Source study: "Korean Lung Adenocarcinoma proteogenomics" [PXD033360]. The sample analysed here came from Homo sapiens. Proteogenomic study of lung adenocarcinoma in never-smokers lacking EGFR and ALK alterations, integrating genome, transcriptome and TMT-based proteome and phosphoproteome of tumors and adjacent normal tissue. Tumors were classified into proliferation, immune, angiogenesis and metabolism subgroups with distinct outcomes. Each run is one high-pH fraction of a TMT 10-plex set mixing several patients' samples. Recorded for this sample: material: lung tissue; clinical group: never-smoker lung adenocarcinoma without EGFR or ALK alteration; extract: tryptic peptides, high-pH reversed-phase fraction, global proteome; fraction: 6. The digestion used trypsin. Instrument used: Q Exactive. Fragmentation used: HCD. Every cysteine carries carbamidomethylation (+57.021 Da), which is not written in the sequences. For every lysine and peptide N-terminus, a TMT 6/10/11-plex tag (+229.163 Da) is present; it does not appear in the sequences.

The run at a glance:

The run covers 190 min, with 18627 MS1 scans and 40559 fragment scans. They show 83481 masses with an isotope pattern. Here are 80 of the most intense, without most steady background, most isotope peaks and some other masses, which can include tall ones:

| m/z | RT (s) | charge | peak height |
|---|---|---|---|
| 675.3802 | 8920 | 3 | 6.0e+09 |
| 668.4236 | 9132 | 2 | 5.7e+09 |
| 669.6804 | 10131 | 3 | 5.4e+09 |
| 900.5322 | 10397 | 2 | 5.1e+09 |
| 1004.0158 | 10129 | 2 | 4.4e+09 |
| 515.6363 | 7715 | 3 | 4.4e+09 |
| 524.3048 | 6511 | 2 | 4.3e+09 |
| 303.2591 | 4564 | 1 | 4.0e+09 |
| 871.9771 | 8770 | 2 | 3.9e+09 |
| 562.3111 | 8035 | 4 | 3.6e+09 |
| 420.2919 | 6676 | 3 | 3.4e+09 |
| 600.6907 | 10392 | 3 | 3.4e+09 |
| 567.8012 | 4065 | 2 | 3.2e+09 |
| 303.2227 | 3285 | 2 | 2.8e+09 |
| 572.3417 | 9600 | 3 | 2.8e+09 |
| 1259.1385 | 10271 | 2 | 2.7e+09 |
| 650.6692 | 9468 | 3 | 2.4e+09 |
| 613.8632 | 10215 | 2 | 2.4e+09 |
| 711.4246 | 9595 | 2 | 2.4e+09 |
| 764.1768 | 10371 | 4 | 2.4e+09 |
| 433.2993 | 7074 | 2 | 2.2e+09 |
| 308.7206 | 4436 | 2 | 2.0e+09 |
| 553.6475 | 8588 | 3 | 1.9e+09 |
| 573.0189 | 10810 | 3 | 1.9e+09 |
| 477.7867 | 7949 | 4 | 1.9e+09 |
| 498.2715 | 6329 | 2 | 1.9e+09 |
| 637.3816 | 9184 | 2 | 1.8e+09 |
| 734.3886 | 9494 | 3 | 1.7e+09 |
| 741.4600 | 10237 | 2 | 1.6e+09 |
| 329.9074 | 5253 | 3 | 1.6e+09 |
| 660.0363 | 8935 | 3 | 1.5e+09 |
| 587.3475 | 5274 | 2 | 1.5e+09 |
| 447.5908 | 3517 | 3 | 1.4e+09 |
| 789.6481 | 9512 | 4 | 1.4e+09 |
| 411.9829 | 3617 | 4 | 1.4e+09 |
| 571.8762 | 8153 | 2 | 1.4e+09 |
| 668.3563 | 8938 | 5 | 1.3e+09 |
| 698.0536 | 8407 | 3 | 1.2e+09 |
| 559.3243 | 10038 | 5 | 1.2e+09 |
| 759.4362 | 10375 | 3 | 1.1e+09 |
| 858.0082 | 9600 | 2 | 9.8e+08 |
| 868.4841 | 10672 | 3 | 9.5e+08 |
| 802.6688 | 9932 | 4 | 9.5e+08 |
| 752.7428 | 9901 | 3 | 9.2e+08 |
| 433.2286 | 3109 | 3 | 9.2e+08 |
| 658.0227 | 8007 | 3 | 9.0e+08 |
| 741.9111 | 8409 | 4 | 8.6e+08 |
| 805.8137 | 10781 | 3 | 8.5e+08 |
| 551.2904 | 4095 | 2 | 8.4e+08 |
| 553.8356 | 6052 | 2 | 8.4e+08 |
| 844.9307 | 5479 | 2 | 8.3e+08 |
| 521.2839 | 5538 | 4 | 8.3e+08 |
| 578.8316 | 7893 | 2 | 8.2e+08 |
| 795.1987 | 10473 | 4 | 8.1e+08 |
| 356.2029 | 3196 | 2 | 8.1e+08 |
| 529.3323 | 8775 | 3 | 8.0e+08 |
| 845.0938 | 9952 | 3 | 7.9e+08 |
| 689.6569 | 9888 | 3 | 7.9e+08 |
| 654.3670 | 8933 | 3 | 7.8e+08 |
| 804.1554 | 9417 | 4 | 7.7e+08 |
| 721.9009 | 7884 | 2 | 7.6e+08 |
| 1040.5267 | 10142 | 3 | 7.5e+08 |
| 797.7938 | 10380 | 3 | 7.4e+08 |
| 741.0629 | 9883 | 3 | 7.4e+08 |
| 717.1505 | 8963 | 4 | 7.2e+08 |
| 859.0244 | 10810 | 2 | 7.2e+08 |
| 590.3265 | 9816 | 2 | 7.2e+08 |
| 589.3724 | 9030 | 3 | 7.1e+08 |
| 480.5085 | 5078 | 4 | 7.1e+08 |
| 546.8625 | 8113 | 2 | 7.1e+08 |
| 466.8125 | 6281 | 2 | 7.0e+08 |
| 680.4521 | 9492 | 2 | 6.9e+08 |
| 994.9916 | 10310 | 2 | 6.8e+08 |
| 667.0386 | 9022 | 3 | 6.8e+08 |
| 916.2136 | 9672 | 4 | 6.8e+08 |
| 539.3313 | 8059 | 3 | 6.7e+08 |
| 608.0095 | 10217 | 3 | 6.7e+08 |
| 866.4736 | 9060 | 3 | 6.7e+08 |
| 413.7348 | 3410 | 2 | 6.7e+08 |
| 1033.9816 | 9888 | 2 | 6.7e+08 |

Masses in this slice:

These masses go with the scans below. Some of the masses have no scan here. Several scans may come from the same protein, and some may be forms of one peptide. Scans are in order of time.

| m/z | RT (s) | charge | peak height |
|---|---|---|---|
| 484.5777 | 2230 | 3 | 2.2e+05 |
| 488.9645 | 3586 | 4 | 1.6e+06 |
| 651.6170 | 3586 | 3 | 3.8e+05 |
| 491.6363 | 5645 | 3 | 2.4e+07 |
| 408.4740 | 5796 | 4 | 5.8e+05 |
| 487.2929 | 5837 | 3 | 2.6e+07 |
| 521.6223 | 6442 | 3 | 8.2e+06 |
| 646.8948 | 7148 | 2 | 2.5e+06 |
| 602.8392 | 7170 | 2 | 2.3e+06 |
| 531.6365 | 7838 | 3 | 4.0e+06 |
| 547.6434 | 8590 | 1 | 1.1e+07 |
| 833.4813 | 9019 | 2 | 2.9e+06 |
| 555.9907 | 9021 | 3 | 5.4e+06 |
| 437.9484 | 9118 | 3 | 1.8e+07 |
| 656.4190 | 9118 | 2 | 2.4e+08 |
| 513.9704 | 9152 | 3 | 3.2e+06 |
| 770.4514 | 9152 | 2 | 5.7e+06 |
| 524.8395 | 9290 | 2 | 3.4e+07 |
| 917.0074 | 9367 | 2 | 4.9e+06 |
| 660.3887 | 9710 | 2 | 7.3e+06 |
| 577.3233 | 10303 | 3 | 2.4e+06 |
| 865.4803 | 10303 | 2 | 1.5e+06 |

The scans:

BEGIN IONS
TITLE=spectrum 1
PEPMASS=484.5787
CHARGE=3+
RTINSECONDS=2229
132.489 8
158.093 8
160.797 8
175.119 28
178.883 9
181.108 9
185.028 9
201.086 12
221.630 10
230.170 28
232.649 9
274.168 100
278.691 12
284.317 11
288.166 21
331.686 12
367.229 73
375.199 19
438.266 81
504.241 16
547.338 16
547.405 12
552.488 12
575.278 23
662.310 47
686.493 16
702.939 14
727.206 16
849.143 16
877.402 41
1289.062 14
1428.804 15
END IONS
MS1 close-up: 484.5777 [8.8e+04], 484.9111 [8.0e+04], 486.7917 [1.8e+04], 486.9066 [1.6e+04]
Ranked matches:
- HAHSQSAEAER [0.99]
Peak identities:
  158.093 y1-17
  175.119 y1
  201.086 internal AE
  230.170 intact tag
  288.166 b3(2+)
  331.686 b4(2+)
  367.229 b1
  375.199 y3
  438.266 b2
  504.241 y4
  575.278 y5
  662.310 y6
  877.402 y8

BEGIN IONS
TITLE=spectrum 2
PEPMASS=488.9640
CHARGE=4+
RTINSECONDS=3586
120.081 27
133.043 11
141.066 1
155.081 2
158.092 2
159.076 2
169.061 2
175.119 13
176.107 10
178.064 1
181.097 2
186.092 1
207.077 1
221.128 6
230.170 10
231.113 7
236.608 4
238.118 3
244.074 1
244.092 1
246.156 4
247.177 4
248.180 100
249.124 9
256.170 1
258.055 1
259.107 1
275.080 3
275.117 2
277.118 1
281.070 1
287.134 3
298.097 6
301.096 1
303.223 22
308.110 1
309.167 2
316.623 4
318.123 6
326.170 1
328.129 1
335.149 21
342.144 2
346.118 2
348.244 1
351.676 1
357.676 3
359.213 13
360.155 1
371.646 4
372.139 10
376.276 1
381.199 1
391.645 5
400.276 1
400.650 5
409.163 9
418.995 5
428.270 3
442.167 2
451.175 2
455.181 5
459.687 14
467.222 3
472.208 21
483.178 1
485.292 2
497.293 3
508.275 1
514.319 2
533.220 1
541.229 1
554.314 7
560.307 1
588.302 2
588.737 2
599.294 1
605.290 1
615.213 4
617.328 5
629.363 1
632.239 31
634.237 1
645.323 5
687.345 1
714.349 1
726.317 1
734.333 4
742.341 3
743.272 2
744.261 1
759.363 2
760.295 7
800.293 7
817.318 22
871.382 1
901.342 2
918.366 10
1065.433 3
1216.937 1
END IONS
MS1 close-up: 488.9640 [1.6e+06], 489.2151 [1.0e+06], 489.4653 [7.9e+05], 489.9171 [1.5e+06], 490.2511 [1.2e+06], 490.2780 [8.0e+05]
Ranked matches:
- GPTCNEFTGQCHCR [0.99]
Peak identities:
  120.081 Imm-F
  133.043 Imm-C(cam)
  141.066 internal TG-18
  158.092 y1-17
  159.076 internal TG
  175.119 y1
  221.128 internal FT-28
  230.170 intact tag
  231.113 internal FT-18
  236.608 y3(2+)
  244.092 internal NE
  249.124 internal FT
  259.107 internal EF-18
  275.080 internal CN
  277.118 internal EF
  287.134 internal TGQ
  298.097 internal CH
  308.110 y4-17(2+)
  316.623 y4(2+)
  318.123 y2-17
  335.149 y2
  346.118 internal GQC
  372.139 y5-17(2+)
  400.650 y6-17(2+)
  409.163 y6(2+)
  451.175 y7-17(2+)
  455.181 y3-17
  459.687 y7(2+)
  472.208 y3
  483.178 internal GQCH
  485.292 b3
  533.220 y8(2+)
  588.737 y9-18(2+)
  615.213 y4-17
  617.328 a4
  632.239 y4
  645.323 b4
  742.341 b5-17
  743.272 y5-17
  759.363 b5
  760.295 y5
  800.293 y6-17
  817.318 y6
  871.382 b6-17
  901.342 y7-17
  918.366 y7
  1065.433 y8

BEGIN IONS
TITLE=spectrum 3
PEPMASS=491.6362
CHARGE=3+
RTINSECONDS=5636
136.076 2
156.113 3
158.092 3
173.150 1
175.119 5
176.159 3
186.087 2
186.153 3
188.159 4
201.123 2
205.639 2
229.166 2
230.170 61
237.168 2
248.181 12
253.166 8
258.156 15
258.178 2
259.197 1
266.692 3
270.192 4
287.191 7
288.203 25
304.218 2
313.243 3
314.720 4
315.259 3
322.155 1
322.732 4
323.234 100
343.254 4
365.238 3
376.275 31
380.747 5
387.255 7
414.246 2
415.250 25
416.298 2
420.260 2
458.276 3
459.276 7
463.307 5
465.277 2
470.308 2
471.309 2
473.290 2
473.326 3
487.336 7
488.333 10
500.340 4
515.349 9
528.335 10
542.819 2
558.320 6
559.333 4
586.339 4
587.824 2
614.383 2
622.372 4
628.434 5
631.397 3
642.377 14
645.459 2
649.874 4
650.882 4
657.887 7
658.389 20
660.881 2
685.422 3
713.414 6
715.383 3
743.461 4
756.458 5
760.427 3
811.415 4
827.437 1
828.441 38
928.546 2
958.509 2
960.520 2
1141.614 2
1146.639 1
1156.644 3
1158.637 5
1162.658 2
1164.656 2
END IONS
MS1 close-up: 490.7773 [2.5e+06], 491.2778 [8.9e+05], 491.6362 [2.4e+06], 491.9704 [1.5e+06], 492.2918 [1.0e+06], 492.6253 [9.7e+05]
Ranked matches:
- GQLNADLRK [0.99]
Peak identities:
  158.092 internal NA-28
  186.087 internal NA
  230.170 intact tag
  258.178 y2-17(2+)
  259.197 a1
  266.692 y2(2+)
  270.192 internal LR
  287.191 b1
  314.720 y3-17(2+)
  323.234 y3(2+)
  376.275 y1
  380.747 y4(2+)
  387.255 a2
  415.250 b2
  473.290 y6(2+)
  500.340 a3
  515.349 y2-17
  528.335 b3
  614.383 a4
  628.434 y3-17
  642.377 b4
  645.459 y3
  685.422 a5
  713.414 b5
  743.461 y4-17
  811.415 b6-17
  828.441 b6
  928.546 y6-17

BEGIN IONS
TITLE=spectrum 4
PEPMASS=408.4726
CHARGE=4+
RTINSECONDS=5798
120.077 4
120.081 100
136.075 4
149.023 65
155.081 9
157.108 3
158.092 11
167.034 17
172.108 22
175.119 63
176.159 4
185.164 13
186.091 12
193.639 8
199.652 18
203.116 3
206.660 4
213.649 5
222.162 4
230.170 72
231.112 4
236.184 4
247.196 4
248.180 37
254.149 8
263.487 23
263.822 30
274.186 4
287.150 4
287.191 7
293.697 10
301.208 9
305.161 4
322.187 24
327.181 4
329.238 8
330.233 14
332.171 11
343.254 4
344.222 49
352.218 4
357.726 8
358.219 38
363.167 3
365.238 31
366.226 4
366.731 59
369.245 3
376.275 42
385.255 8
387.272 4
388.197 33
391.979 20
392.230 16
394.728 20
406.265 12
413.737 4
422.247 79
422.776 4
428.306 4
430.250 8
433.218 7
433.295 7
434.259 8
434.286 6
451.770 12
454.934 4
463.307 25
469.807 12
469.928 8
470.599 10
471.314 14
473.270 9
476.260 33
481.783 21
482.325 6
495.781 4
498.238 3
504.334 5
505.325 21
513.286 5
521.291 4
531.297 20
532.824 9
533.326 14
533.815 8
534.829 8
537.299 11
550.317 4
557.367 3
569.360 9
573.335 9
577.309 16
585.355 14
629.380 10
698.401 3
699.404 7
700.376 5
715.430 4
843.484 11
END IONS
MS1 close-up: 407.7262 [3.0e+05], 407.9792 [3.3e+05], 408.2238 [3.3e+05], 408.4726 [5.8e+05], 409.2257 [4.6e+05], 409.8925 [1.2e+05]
Ranked matches:
- RISEQFTAM(ox)FR [0.90]
Peak identities:
  120.081 Imm-F
  157.108 y1-18
  158.092 y1-17
  175.119 y1
  193.639 b1(2+)
  230.170 intact tag
  293.697 b3(2+)
  305.161 y2-17
  322.187 y2
  358.219 b4(2+)
  413.737 b5-17(2+)
  422.247 b5(2+)
  476.260 y4-64
  482.325 b2-17
  495.781 b6(2+)
  537.299 b7-18(2+)
  569.360 b3-17
  577.309 y5-64
  698.401 b4-17
  715.430 b4
  843.484 b5

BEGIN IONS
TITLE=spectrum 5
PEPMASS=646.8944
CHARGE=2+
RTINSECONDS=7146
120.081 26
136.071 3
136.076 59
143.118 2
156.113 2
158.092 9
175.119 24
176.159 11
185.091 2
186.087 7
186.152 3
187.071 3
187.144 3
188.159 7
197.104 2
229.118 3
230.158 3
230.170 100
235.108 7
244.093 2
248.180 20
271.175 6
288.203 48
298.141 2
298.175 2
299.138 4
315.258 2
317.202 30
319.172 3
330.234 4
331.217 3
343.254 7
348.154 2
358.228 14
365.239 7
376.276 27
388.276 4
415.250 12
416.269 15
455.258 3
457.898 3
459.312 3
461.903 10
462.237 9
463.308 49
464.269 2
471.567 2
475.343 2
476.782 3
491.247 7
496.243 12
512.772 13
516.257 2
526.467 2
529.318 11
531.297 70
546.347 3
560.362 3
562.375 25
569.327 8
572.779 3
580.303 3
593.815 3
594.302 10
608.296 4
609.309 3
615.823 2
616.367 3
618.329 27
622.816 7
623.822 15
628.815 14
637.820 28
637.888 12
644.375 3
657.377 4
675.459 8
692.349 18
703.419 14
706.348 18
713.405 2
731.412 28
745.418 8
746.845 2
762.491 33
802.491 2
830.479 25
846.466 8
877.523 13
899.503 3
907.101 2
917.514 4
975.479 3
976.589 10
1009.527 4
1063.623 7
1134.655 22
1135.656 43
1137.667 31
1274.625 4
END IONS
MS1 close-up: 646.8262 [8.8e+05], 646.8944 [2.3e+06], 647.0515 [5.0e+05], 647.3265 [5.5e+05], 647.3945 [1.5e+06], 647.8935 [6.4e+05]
Ranked matches:
- SVDSLVSK [0.99]
Peak identities:
  230.170 intact tag
  317.202 b1
  376.276 y1
  388.276 a2
  416.269 b2
  463.308 y2
  531.297 b3
  562.375 y3
  618.329 b4
  637.888 precursor-18(2+)
  675.459 y4
  703.419 a5
  713.405 b5-18
  731.412 b5
  762.491 y5
  802.491 a6
  830.479 b6
  877.523 y6
  899.503 b7-18
  917.514 b7
  976.589 y7

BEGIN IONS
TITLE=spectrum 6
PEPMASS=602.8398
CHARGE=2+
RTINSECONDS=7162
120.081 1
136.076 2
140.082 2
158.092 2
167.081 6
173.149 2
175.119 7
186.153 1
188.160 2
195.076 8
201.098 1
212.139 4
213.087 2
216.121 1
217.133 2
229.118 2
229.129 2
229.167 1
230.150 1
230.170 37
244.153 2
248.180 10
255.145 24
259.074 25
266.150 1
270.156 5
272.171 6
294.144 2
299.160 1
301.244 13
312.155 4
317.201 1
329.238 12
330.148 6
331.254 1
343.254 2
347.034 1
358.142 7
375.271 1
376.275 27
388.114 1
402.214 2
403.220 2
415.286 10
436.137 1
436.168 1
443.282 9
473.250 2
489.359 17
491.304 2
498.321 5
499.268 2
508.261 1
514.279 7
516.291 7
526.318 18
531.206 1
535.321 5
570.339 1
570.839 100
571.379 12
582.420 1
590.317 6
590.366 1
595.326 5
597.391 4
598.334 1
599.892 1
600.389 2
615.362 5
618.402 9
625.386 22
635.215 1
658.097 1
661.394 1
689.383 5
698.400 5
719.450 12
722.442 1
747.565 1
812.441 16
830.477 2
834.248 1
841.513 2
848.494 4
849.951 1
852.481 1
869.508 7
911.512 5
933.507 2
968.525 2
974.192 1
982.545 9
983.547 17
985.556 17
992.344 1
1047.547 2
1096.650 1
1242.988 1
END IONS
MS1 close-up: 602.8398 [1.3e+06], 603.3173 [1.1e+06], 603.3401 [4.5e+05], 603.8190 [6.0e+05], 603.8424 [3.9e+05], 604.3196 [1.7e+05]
Ranked matches:
- VNM(ox)VPFPR [0.99]
Peak identities:
  120.081 Imm-F
  158.092 y1-17
  175.119 y1
  230.170 intact tag
  255.145 y2-17
  272.171 y2
  301.244 a1
  329.238 b1
  402.214 y3-17
  415.286 a2
  443.282 b2
  499.268 y4-17
  516.291 y4
  526.318 b3-64
  570.839 precursor-64(2+)
  590.317 b3
  598.334 y5-17
  615.362 y5
  625.386 b4-64
  661.394 a4
  689.383 b4
  698.400 y6-64
  722.442 b5-64
  812.441 y7-64
  869.508 b6-64
  933.507 b6

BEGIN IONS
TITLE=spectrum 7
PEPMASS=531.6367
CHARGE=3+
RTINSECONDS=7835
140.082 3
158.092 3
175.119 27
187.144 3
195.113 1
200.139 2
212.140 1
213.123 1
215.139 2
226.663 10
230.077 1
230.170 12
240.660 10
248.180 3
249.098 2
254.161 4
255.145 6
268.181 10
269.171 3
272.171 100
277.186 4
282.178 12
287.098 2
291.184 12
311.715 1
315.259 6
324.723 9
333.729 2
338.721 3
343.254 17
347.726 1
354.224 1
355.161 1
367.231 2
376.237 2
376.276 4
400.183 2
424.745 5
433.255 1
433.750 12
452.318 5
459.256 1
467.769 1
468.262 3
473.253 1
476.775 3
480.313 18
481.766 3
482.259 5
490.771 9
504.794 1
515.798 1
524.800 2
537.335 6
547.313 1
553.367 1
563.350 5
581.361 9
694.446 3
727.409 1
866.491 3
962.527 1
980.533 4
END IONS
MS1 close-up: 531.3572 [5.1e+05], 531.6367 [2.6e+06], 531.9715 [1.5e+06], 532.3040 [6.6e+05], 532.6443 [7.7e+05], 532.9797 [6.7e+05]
Ranked matches:
- LHTLGDNLLDPR [0.99]
Peak identities:
  158.092 y1-17
  175.119 y1
  187.144 internal TL-28
  215.139 internal TL
  230.077 internal DN
  230.170 intact tag
  240.660 b2(2+)
  254.161 y2-18
  255.145 y2-17
  272.171 y2
  282.178 b3-18(2+)
  287.098 internal GDN
  291.184 b3(2+)
  315.259 a1
  338.721 b4-18(2+)
  343.254 b1
  347.726 b4(2+)
  367.231 b5-18(2+)
  376.237 b5(2+)
  400.183 internal LGDN
  424.745 b6-18(2+)
  433.750 b6(2+)
  452.318 a2
  480.313 b2
  481.766 b7-18(2+)
  482.259 b7-17(2+)
  490.771 b7(2+)
  547.313 b8(2+)
  553.367 a3
  563.350 b3-18
  581.361 b3
  694.446 b4
  727.409 y6
  866.491 b6
  962.527 b7-18
  980.533 b7

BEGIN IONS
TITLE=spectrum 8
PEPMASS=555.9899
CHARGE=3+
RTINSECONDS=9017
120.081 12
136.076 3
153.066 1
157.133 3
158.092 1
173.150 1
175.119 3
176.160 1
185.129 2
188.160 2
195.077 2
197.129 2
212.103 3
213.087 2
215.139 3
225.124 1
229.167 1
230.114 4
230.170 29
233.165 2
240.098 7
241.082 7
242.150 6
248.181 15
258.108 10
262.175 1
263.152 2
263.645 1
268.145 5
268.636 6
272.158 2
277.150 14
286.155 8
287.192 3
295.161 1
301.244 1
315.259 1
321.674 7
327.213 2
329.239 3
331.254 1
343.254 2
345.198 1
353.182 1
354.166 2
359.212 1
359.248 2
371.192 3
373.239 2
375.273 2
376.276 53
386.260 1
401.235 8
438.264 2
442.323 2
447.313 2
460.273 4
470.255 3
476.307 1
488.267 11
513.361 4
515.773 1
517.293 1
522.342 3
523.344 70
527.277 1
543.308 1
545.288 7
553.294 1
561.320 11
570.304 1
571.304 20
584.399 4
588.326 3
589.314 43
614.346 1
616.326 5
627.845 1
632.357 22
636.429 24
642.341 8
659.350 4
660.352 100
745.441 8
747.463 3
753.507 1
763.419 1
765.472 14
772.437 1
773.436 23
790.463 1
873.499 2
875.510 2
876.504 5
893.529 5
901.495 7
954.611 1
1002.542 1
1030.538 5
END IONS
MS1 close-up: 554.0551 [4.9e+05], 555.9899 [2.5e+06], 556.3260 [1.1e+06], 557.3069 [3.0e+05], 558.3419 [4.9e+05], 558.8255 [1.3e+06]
Ranked matches:
- GNSTAIQELFK [0.99]
Peak identities:
  120.081 Imm-F
  157.133 internal AI-28
  185.129 internal AI
  230.114 internal QE-28
  230.170 intact tag
  240.098 internal QE-18
  242.150 internal IQ
  258.108 internal QE
  262.175 y2(2+)
  287.192 b1
  353.182 internal IQE-18
  359.248 y1-17
  371.192 internal IQE
  373.239 a2
  376.276 y1
  401.235 b2
  438.264 y5-18(2+)
  460.273 a3
  470.255 b3-18
  488.267 b3
  523.344 y2
  561.320 a4
  571.304 b4-18
  589.314 b4
  632.357 a5
  636.429 y3
  642.341 b5-18
  660.352 b5
  745.441 a6
  747.463 y4-18
  765.472 y4
  773.436 b6
  873.499 a7
  876.504 y5-17
  893.529 y5
  901.495 b7
  1002.542 a8
  1030.538 b8

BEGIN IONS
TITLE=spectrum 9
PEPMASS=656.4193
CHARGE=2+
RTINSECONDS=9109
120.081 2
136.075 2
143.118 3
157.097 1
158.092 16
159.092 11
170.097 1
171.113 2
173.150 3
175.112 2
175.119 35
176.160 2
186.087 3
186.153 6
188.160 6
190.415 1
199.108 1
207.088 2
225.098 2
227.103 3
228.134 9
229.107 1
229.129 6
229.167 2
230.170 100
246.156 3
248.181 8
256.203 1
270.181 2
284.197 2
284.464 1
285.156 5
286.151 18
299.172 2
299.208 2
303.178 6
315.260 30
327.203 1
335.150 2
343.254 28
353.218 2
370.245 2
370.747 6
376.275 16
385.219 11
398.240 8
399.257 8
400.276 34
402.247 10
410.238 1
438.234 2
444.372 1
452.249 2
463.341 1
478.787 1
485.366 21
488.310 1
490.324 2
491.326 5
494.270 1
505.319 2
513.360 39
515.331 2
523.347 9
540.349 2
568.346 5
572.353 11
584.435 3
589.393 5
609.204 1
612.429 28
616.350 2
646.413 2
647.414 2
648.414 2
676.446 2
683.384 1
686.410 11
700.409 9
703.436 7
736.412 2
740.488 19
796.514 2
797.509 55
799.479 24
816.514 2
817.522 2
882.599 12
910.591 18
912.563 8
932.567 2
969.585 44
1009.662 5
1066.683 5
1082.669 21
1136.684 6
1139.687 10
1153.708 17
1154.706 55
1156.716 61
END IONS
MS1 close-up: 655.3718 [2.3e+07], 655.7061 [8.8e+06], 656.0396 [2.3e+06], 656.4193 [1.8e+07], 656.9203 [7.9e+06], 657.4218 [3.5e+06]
Ranked matches:
- LGIVQGIVGAR [0.99]
Peak identities:
  143.118 internal GI-28
  157.097 internal VG
  158.092 y1-17
  171.113 internal GI
  175.119 y1
  186.087 internal QG
  228.134 internal VQ
  229.129 y2-17
  230.170 intact tag
  246.156 y2
  270.181 internal GIV
  285.156 internal VQG
  286.151 y3-17
  299.172 internal QGI
  303.178 y3
  315.260 a1
  327.203 internal GIVG
  343.254 b1
  385.219 y4-17
  398.240 internal GIVQ
  400.276 b2
  402.247 y4
  485.366 a3
  513.360 b3
  515.331 y5
  572.353 y6
  584.435 a4
  612.429 b4
  647.414 precursor-18(2+)
  683.384 y7-17
  700.409 y7
  740.488 b5
  797.509 b6
  799.479 y8
  882.599 a7
  910.591 b7
  912.563 y9
  969.585 y10
  1009.662 b8
  1066.683 b9

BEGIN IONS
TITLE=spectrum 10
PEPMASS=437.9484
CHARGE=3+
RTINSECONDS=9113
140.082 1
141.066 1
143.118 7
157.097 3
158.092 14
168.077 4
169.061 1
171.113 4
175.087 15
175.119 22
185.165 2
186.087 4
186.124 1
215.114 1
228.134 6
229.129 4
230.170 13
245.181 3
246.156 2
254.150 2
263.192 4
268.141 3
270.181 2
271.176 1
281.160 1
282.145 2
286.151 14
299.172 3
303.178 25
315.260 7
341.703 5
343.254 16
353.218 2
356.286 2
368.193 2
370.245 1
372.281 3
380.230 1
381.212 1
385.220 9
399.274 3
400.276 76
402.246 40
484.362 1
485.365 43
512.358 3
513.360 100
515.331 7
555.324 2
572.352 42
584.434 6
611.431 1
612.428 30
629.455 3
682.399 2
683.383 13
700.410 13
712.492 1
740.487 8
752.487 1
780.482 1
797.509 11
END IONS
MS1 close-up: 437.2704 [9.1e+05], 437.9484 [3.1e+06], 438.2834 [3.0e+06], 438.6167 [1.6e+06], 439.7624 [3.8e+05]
Same neutral mass as scan 9, at another charge and at about the same time. Shared peaks include scan 9's b6, y1, y2, y3, y4, y5, y6 and y7.
Ranked matches:
- LGIVQGIVGAR [0.99]
Peak identities:
  143.118 internal GI-28
  157.097 internal VG
  158.092 y1-17
  171.113 internal GI
  175.119 y1
  186.087 internal QG
  228.134 internal VQ
  229.129 y2-17
  230.170 intact tag
  246.156 y2
  270.181 internal GIV
  286.151 y3-17
  299.172 internal QGI
  303.178 y3
  315.260 a1
  343.254 b1
  372.281 a2
  385.220 y4-17
  400.276 b2
  402.246 y4
  485.365 a3
  513.360 b3
  515.331 y5
  555.324 y6-17
  572.352 y6
  584.434 a4
  612.428 b4
  683.383 y7-17
  700.410 y7
  712.492 a5
  740.487 b5
  780.482 b6-17
  797.509 b6

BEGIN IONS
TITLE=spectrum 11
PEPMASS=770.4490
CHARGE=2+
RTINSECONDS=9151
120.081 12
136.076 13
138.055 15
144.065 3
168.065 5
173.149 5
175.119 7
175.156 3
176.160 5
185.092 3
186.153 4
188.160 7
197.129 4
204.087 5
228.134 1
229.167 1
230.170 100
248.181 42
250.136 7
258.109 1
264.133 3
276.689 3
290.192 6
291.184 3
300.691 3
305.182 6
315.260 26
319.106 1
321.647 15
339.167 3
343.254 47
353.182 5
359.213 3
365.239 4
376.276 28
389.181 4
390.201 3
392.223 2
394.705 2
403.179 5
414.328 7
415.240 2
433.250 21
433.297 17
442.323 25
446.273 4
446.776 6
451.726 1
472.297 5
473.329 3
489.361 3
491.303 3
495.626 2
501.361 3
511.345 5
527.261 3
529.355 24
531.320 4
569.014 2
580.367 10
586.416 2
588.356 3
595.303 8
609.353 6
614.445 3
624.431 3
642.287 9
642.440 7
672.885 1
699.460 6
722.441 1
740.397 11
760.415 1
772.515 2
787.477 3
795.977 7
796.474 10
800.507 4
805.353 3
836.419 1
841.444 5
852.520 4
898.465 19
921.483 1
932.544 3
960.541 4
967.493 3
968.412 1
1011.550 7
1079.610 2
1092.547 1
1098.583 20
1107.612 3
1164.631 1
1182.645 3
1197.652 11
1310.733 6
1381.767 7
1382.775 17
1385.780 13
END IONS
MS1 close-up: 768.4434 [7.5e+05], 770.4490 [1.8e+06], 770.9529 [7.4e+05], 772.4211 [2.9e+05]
Ranked matches:
- LVSLGTCFGK [0.99]
Peak identities:
  120.081 Imm-F
  230.170 intact tag
  315.260 a1
  319.106 internal GTC
  343.254 b1
  376.276 y1
  414.328 a2
  433.297 y2
  442.323 b2
  501.361 a3
  511.345 b3-18
  529.355 b3
  580.367 y3
  614.445 a4
  624.431 b4-18
  642.440 b4
  699.460 b5
  740.397 y4
  772.515 a6
  800.507 b6
  841.444 y5
  898.465 y6
  932.544 a7
  960.541 b7
  1011.550 y7
  1079.610 a8
  1098.583 y8
  1107.612 b8
  1164.631 b9
  1197.652 y9

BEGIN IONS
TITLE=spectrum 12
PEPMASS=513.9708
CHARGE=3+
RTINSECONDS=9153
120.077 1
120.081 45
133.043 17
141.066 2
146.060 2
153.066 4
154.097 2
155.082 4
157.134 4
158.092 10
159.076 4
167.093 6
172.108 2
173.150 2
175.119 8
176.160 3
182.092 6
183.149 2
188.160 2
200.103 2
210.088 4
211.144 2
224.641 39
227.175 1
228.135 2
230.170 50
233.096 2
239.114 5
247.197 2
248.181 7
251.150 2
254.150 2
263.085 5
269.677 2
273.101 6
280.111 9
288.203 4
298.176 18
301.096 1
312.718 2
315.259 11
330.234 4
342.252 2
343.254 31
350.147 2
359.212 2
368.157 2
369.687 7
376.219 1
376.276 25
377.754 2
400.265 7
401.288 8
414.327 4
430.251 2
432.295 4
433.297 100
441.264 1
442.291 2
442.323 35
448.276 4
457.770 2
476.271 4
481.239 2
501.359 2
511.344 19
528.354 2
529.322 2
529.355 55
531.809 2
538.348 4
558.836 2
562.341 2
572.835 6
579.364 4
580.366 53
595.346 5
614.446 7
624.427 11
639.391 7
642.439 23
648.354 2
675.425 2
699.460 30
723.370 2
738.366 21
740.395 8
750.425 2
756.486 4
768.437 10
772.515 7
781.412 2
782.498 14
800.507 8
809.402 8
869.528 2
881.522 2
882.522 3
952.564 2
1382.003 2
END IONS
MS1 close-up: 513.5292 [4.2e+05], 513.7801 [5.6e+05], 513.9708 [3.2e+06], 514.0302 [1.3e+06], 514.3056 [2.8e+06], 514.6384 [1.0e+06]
The same neutral mass as scan 11, in a different charge state and at about the same time. The peaks in common include scan 11's b3, b4, b5, b6, y1, y2, y3 and y4.
Ranked matches:
- LVSLGTCFGK [0.99]
Peak identities:
  120.081 Imm-F
  133.043 Imm-C(cam)
  141.066 internal GT-18
  159.076 internal GT
  230.170 intact tag
  315.259 a1
  343.254 b1
  376.276 y1
  414.327 a2
  433.297 y2
  442.323 b2
  501.359 a3
  511.344 b3-18
  529.355 b3
  580.366 y3
  614.446 a4
  624.427 b4-18
  642.439 b4
  699.460 b5
  723.370 y4-17
  740.395 y4
  772.515 a6
  782.498 b6-18
  800.507 b6

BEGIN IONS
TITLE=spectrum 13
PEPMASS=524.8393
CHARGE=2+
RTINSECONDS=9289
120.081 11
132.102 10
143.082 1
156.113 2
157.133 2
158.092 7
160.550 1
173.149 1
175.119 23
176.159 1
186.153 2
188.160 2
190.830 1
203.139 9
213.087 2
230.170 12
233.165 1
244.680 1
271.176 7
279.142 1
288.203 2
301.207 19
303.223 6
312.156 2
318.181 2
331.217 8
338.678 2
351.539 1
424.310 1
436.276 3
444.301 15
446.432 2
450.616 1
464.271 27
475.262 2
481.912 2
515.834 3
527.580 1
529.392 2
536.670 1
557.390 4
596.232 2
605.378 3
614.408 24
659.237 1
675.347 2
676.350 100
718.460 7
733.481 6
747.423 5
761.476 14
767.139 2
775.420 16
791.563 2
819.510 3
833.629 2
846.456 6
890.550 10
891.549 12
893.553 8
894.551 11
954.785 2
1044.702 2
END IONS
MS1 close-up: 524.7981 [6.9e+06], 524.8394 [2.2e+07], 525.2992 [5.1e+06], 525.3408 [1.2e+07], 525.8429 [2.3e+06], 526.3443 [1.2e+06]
Ranked matches:
- TLIGFLR [0.99]
Peak identities:
  120.081 Imm-F
  158.092 y1-17
  175.119 y1
  230.170 intact tag
  271.176 y2-17
  288.203 y2
  303.223 a1
  318.181 internal IGF
  331.217 b1
  444.301 b2
  475.262 y4-17
  515.834 precursor-18(2+)
  529.392 a3
  557.390 b3
  605.378 y5
  614.408 b4
  718.460 y6
  733.481 a5
  761.476 b5

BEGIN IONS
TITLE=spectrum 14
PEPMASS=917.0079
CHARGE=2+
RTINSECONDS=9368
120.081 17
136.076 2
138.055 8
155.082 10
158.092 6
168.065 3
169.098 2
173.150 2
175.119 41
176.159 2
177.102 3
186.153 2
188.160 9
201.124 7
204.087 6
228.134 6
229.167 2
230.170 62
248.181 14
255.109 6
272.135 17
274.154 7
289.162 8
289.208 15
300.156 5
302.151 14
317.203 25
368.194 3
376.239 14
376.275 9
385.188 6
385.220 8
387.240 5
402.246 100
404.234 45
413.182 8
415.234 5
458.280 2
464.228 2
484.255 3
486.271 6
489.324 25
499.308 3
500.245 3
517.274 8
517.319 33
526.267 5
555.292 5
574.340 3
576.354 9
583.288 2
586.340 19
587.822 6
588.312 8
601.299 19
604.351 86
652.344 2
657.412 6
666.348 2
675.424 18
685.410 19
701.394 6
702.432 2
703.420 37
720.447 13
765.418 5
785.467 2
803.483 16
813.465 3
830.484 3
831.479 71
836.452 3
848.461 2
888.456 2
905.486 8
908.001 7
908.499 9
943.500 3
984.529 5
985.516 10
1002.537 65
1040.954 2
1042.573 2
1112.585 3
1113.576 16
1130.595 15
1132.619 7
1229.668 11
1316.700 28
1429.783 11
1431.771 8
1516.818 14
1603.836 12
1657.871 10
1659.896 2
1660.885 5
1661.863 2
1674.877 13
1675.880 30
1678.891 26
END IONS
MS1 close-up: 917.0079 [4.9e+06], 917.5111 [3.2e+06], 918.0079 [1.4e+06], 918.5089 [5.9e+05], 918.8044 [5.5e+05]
Ranked matches:
- SSLSVQPGFLADLNR [0.99]
Peak identities:
  120.081 Imm-F
  155.082 internal PG
  158.092 y1-17
  175.119 y1
  201.124 internal SL
  228.134 internal VQ
  230.170 intact tag
  272.135 y2-17
  289.162 y2
  289.208 a1
  300.156 internal LAD
  302.151 internal PGF
  317.203 b1
  376.239 a2
  385.220 y3-17
  402.246 y3
  404.234 b2
  415.234 internal PGFL
  486.271 internal PGFLA
  489.324 a3
  499.308 b3-18
  500.245 y4-17
  517.274 y4
  517.319 b3
  576.354 a4
  586.340 b4-18
  588.312 y5
  601.299 internal PGFLAD
  604.351 b4
  675.424 a5
  685.410 b5-18
  701.394 y6
  703.420 b5
  803.483 a6
  813.465 b6-18
  831.479 b6
  848.461 y7
  888.456 y8-17
  905.486 y8
  908.001 precursor-18(2+)
  908.499 precursor-17(2+)
  984.529 y9-18
  985.516 y9-17
  1002.537 y9
  1112.585 y10-18
  1113.576 y10-17
  1130.595 y10
  1132.619 b9
  1229.668 y11
  1316.700 y12
  1429.783 y13
  1431.771 b12
  1516.818 y14

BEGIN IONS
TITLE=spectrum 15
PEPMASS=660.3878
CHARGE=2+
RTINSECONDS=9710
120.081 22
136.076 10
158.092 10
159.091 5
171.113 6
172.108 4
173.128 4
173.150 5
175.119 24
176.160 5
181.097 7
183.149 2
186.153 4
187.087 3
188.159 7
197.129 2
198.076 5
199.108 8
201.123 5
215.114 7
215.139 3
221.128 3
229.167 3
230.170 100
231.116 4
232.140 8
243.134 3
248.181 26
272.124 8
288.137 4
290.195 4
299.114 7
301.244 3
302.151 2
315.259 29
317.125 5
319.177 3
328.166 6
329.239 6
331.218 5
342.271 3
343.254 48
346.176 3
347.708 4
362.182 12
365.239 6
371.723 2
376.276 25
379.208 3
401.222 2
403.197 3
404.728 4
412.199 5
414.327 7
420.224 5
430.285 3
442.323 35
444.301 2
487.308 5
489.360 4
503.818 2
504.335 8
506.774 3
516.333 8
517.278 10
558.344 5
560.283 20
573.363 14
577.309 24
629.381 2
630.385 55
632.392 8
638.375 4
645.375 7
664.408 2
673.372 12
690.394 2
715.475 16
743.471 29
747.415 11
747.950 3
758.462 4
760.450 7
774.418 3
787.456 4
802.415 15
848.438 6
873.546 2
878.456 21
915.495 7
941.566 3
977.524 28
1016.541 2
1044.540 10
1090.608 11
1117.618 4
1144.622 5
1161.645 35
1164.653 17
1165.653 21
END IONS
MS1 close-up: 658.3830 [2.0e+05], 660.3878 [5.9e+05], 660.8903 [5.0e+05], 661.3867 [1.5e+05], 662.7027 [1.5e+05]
Ranked matches:
- LVMGIPTFGR [0.99]
Peak identities:
  120.081 Imm-F
  158.092 y1-17
  171.113 internal GI
  175.119 y1
  181.097 internal PT-18
  199.108 internal PT
  215.114 y2-17
  230.170 intact tag
  231.116 internal VM
  232.140 y2
  288.137 internal VMG
  302.151 internal MGI
  315.259 a1
  328.166 internal PTF-18
  343.254 b1
  346.176 internal PTF
  362.182 y3-17
  379.208 y3
  401.222 internal VMGI
  403.197 internal PTFG
  414.327 a2
  442.323 b2
  560.283 y5-17
  573.363 b3
  577.309 y5
  630.385 b4
  673.372 y6-17
  690.394 y6
  715.475 a5
  743.471 b5
  747.415 y7
  878.456 y8
  941.566 b7
  977.524 y9

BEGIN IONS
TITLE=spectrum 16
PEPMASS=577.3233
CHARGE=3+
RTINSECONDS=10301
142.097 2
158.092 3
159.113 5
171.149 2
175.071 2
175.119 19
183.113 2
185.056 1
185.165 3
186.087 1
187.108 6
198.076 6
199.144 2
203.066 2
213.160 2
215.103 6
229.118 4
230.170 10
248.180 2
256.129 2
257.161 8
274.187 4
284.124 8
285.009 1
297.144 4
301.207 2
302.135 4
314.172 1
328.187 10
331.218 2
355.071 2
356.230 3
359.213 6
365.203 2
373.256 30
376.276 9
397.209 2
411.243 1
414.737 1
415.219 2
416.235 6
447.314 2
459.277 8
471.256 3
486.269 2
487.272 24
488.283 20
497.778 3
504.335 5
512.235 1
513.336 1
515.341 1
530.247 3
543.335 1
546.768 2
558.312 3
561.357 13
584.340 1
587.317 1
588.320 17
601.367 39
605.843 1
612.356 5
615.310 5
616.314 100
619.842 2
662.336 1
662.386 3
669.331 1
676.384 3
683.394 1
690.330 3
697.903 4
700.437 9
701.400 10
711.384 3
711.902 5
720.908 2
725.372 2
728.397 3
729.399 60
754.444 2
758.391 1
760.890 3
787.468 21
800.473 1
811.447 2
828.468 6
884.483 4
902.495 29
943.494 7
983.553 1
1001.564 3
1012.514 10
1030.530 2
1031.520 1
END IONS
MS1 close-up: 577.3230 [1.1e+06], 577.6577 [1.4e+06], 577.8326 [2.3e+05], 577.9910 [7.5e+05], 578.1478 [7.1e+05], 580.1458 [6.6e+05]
Ranked matches:
- EGAELVDSVLDVVR [0.99]
Peak identities:
  158.092 y1-17
  159.113 internal SV-28
  171.149 internal VV-28
  175.071 internal DS-28
  175.119 y1
  185.056 internal DS-18
  185.165 internal LV-28
  187.108 internal SV
  199.144 internal VV
  203.066 internal DS
  213.160 internal LV
  215.103 internal VD
  229.118 internal LD
  230.170 intact tag
  257.161 y2-17
  274.187 y2
  284.124 internal VDS-18
  302.135 internal VDS
  314.172 internal AEL
  328.187 internal LVD
  331.218 a1
  356.230 y3-17
  359.213 b1
  373.256 y3
  415.219 internal LVDS
  416.235 b2
  459.277 a3
  471.256 y4-17
  487.272 b3
  488.283 y4
  584.340 y5-17
  588.320 a4
  601.367 y5
  616.314 b4
  700.437 y6
  701.400 a5
  711.384 b5-18
  729.399 b5
  787.468 y7
  800.473 a6
  828.468 b6
  884.483 y8-18
  902.495 y8
  943.494 b7
  983.553 y9-18
  1001.564 y9
  1012.514 b8-18
  1030.530 b8

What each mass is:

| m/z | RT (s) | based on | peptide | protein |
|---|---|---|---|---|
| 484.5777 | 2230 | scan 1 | HAHSQSAEAER | LAMB2 |
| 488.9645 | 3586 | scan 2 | GPTCNEFTGQCHCR | LAMB2 |
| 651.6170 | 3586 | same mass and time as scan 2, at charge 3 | GPTCNEFTGQCHCR | LAMB2 |
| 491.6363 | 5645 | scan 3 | GQLNADLRK | TUBB4B (or a close relative) |
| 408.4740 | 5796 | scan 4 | RISEQFTAM(ox)FR | TUBB4B (or a close relative) |
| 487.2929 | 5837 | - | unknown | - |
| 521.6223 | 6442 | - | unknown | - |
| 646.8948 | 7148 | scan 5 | SVDSLVSK | RAPH1 |
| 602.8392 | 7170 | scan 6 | VNM(ox)VPFPR | TUBB4B (or a close relative) |
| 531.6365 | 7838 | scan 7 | LHTLGDNLLDPR | LAMB2 |
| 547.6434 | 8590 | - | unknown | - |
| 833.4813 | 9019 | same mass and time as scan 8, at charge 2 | GNSTAIQELFK | TUBB4B (or a close relative) |
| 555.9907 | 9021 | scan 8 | GNSTAIQELFK | TUBB4B (or a close relative) |
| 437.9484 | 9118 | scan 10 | LGIVQGIVGAR | LAMB2 |
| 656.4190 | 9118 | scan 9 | LGIVQGIVGAR | LAMB2 |
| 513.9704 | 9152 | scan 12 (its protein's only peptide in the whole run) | LVSLGTCFGK | NIP7 (rests on one peptide) |
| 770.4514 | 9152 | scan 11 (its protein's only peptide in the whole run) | LVSLGTCFGK | NIP7 (rests on one peptide) |
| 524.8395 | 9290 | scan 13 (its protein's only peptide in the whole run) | TLIGFLR | LSM1 (rests on one peptide) |
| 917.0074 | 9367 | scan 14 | SSLSVQPGFLADLNR | RAPH1 |
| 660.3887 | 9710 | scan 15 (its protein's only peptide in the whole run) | LVMGIPTFGR | CHI3L1 (rests on one peptide) |
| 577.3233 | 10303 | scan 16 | EGAELVDSVLDVVR | TUBB4B (or a close relative) |
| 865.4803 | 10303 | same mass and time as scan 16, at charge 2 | EGAELVDSVLDVVR | TUBB4B (or a close relative) |

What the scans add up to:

- Scans 1, 2, 7, 9 and 10: 4 peptides of Laminin subunit beta-2 (LAMB2, P55268). These scans cover residues 252-263, 1104-1117, 1238-1248 and 1335-1345 of its 1798 residues.
- Scans 3, 4, 6, 8 and 16: 5 peptides of Tubulin beta-4B chain (TUBB4B, P68371). These scans cover residues 108-121, 244-252, 255-262 and 369-390 of its 445 residues. Each could also come from a close relative.
- Scans 5 and 14: 2 peptides of Ras-associated and pleckstrin homology domains-containing protein 1 (RAPH1, Q70E73). These scans cover residues 996-1003 and 1157-1171 of its 1250 residues.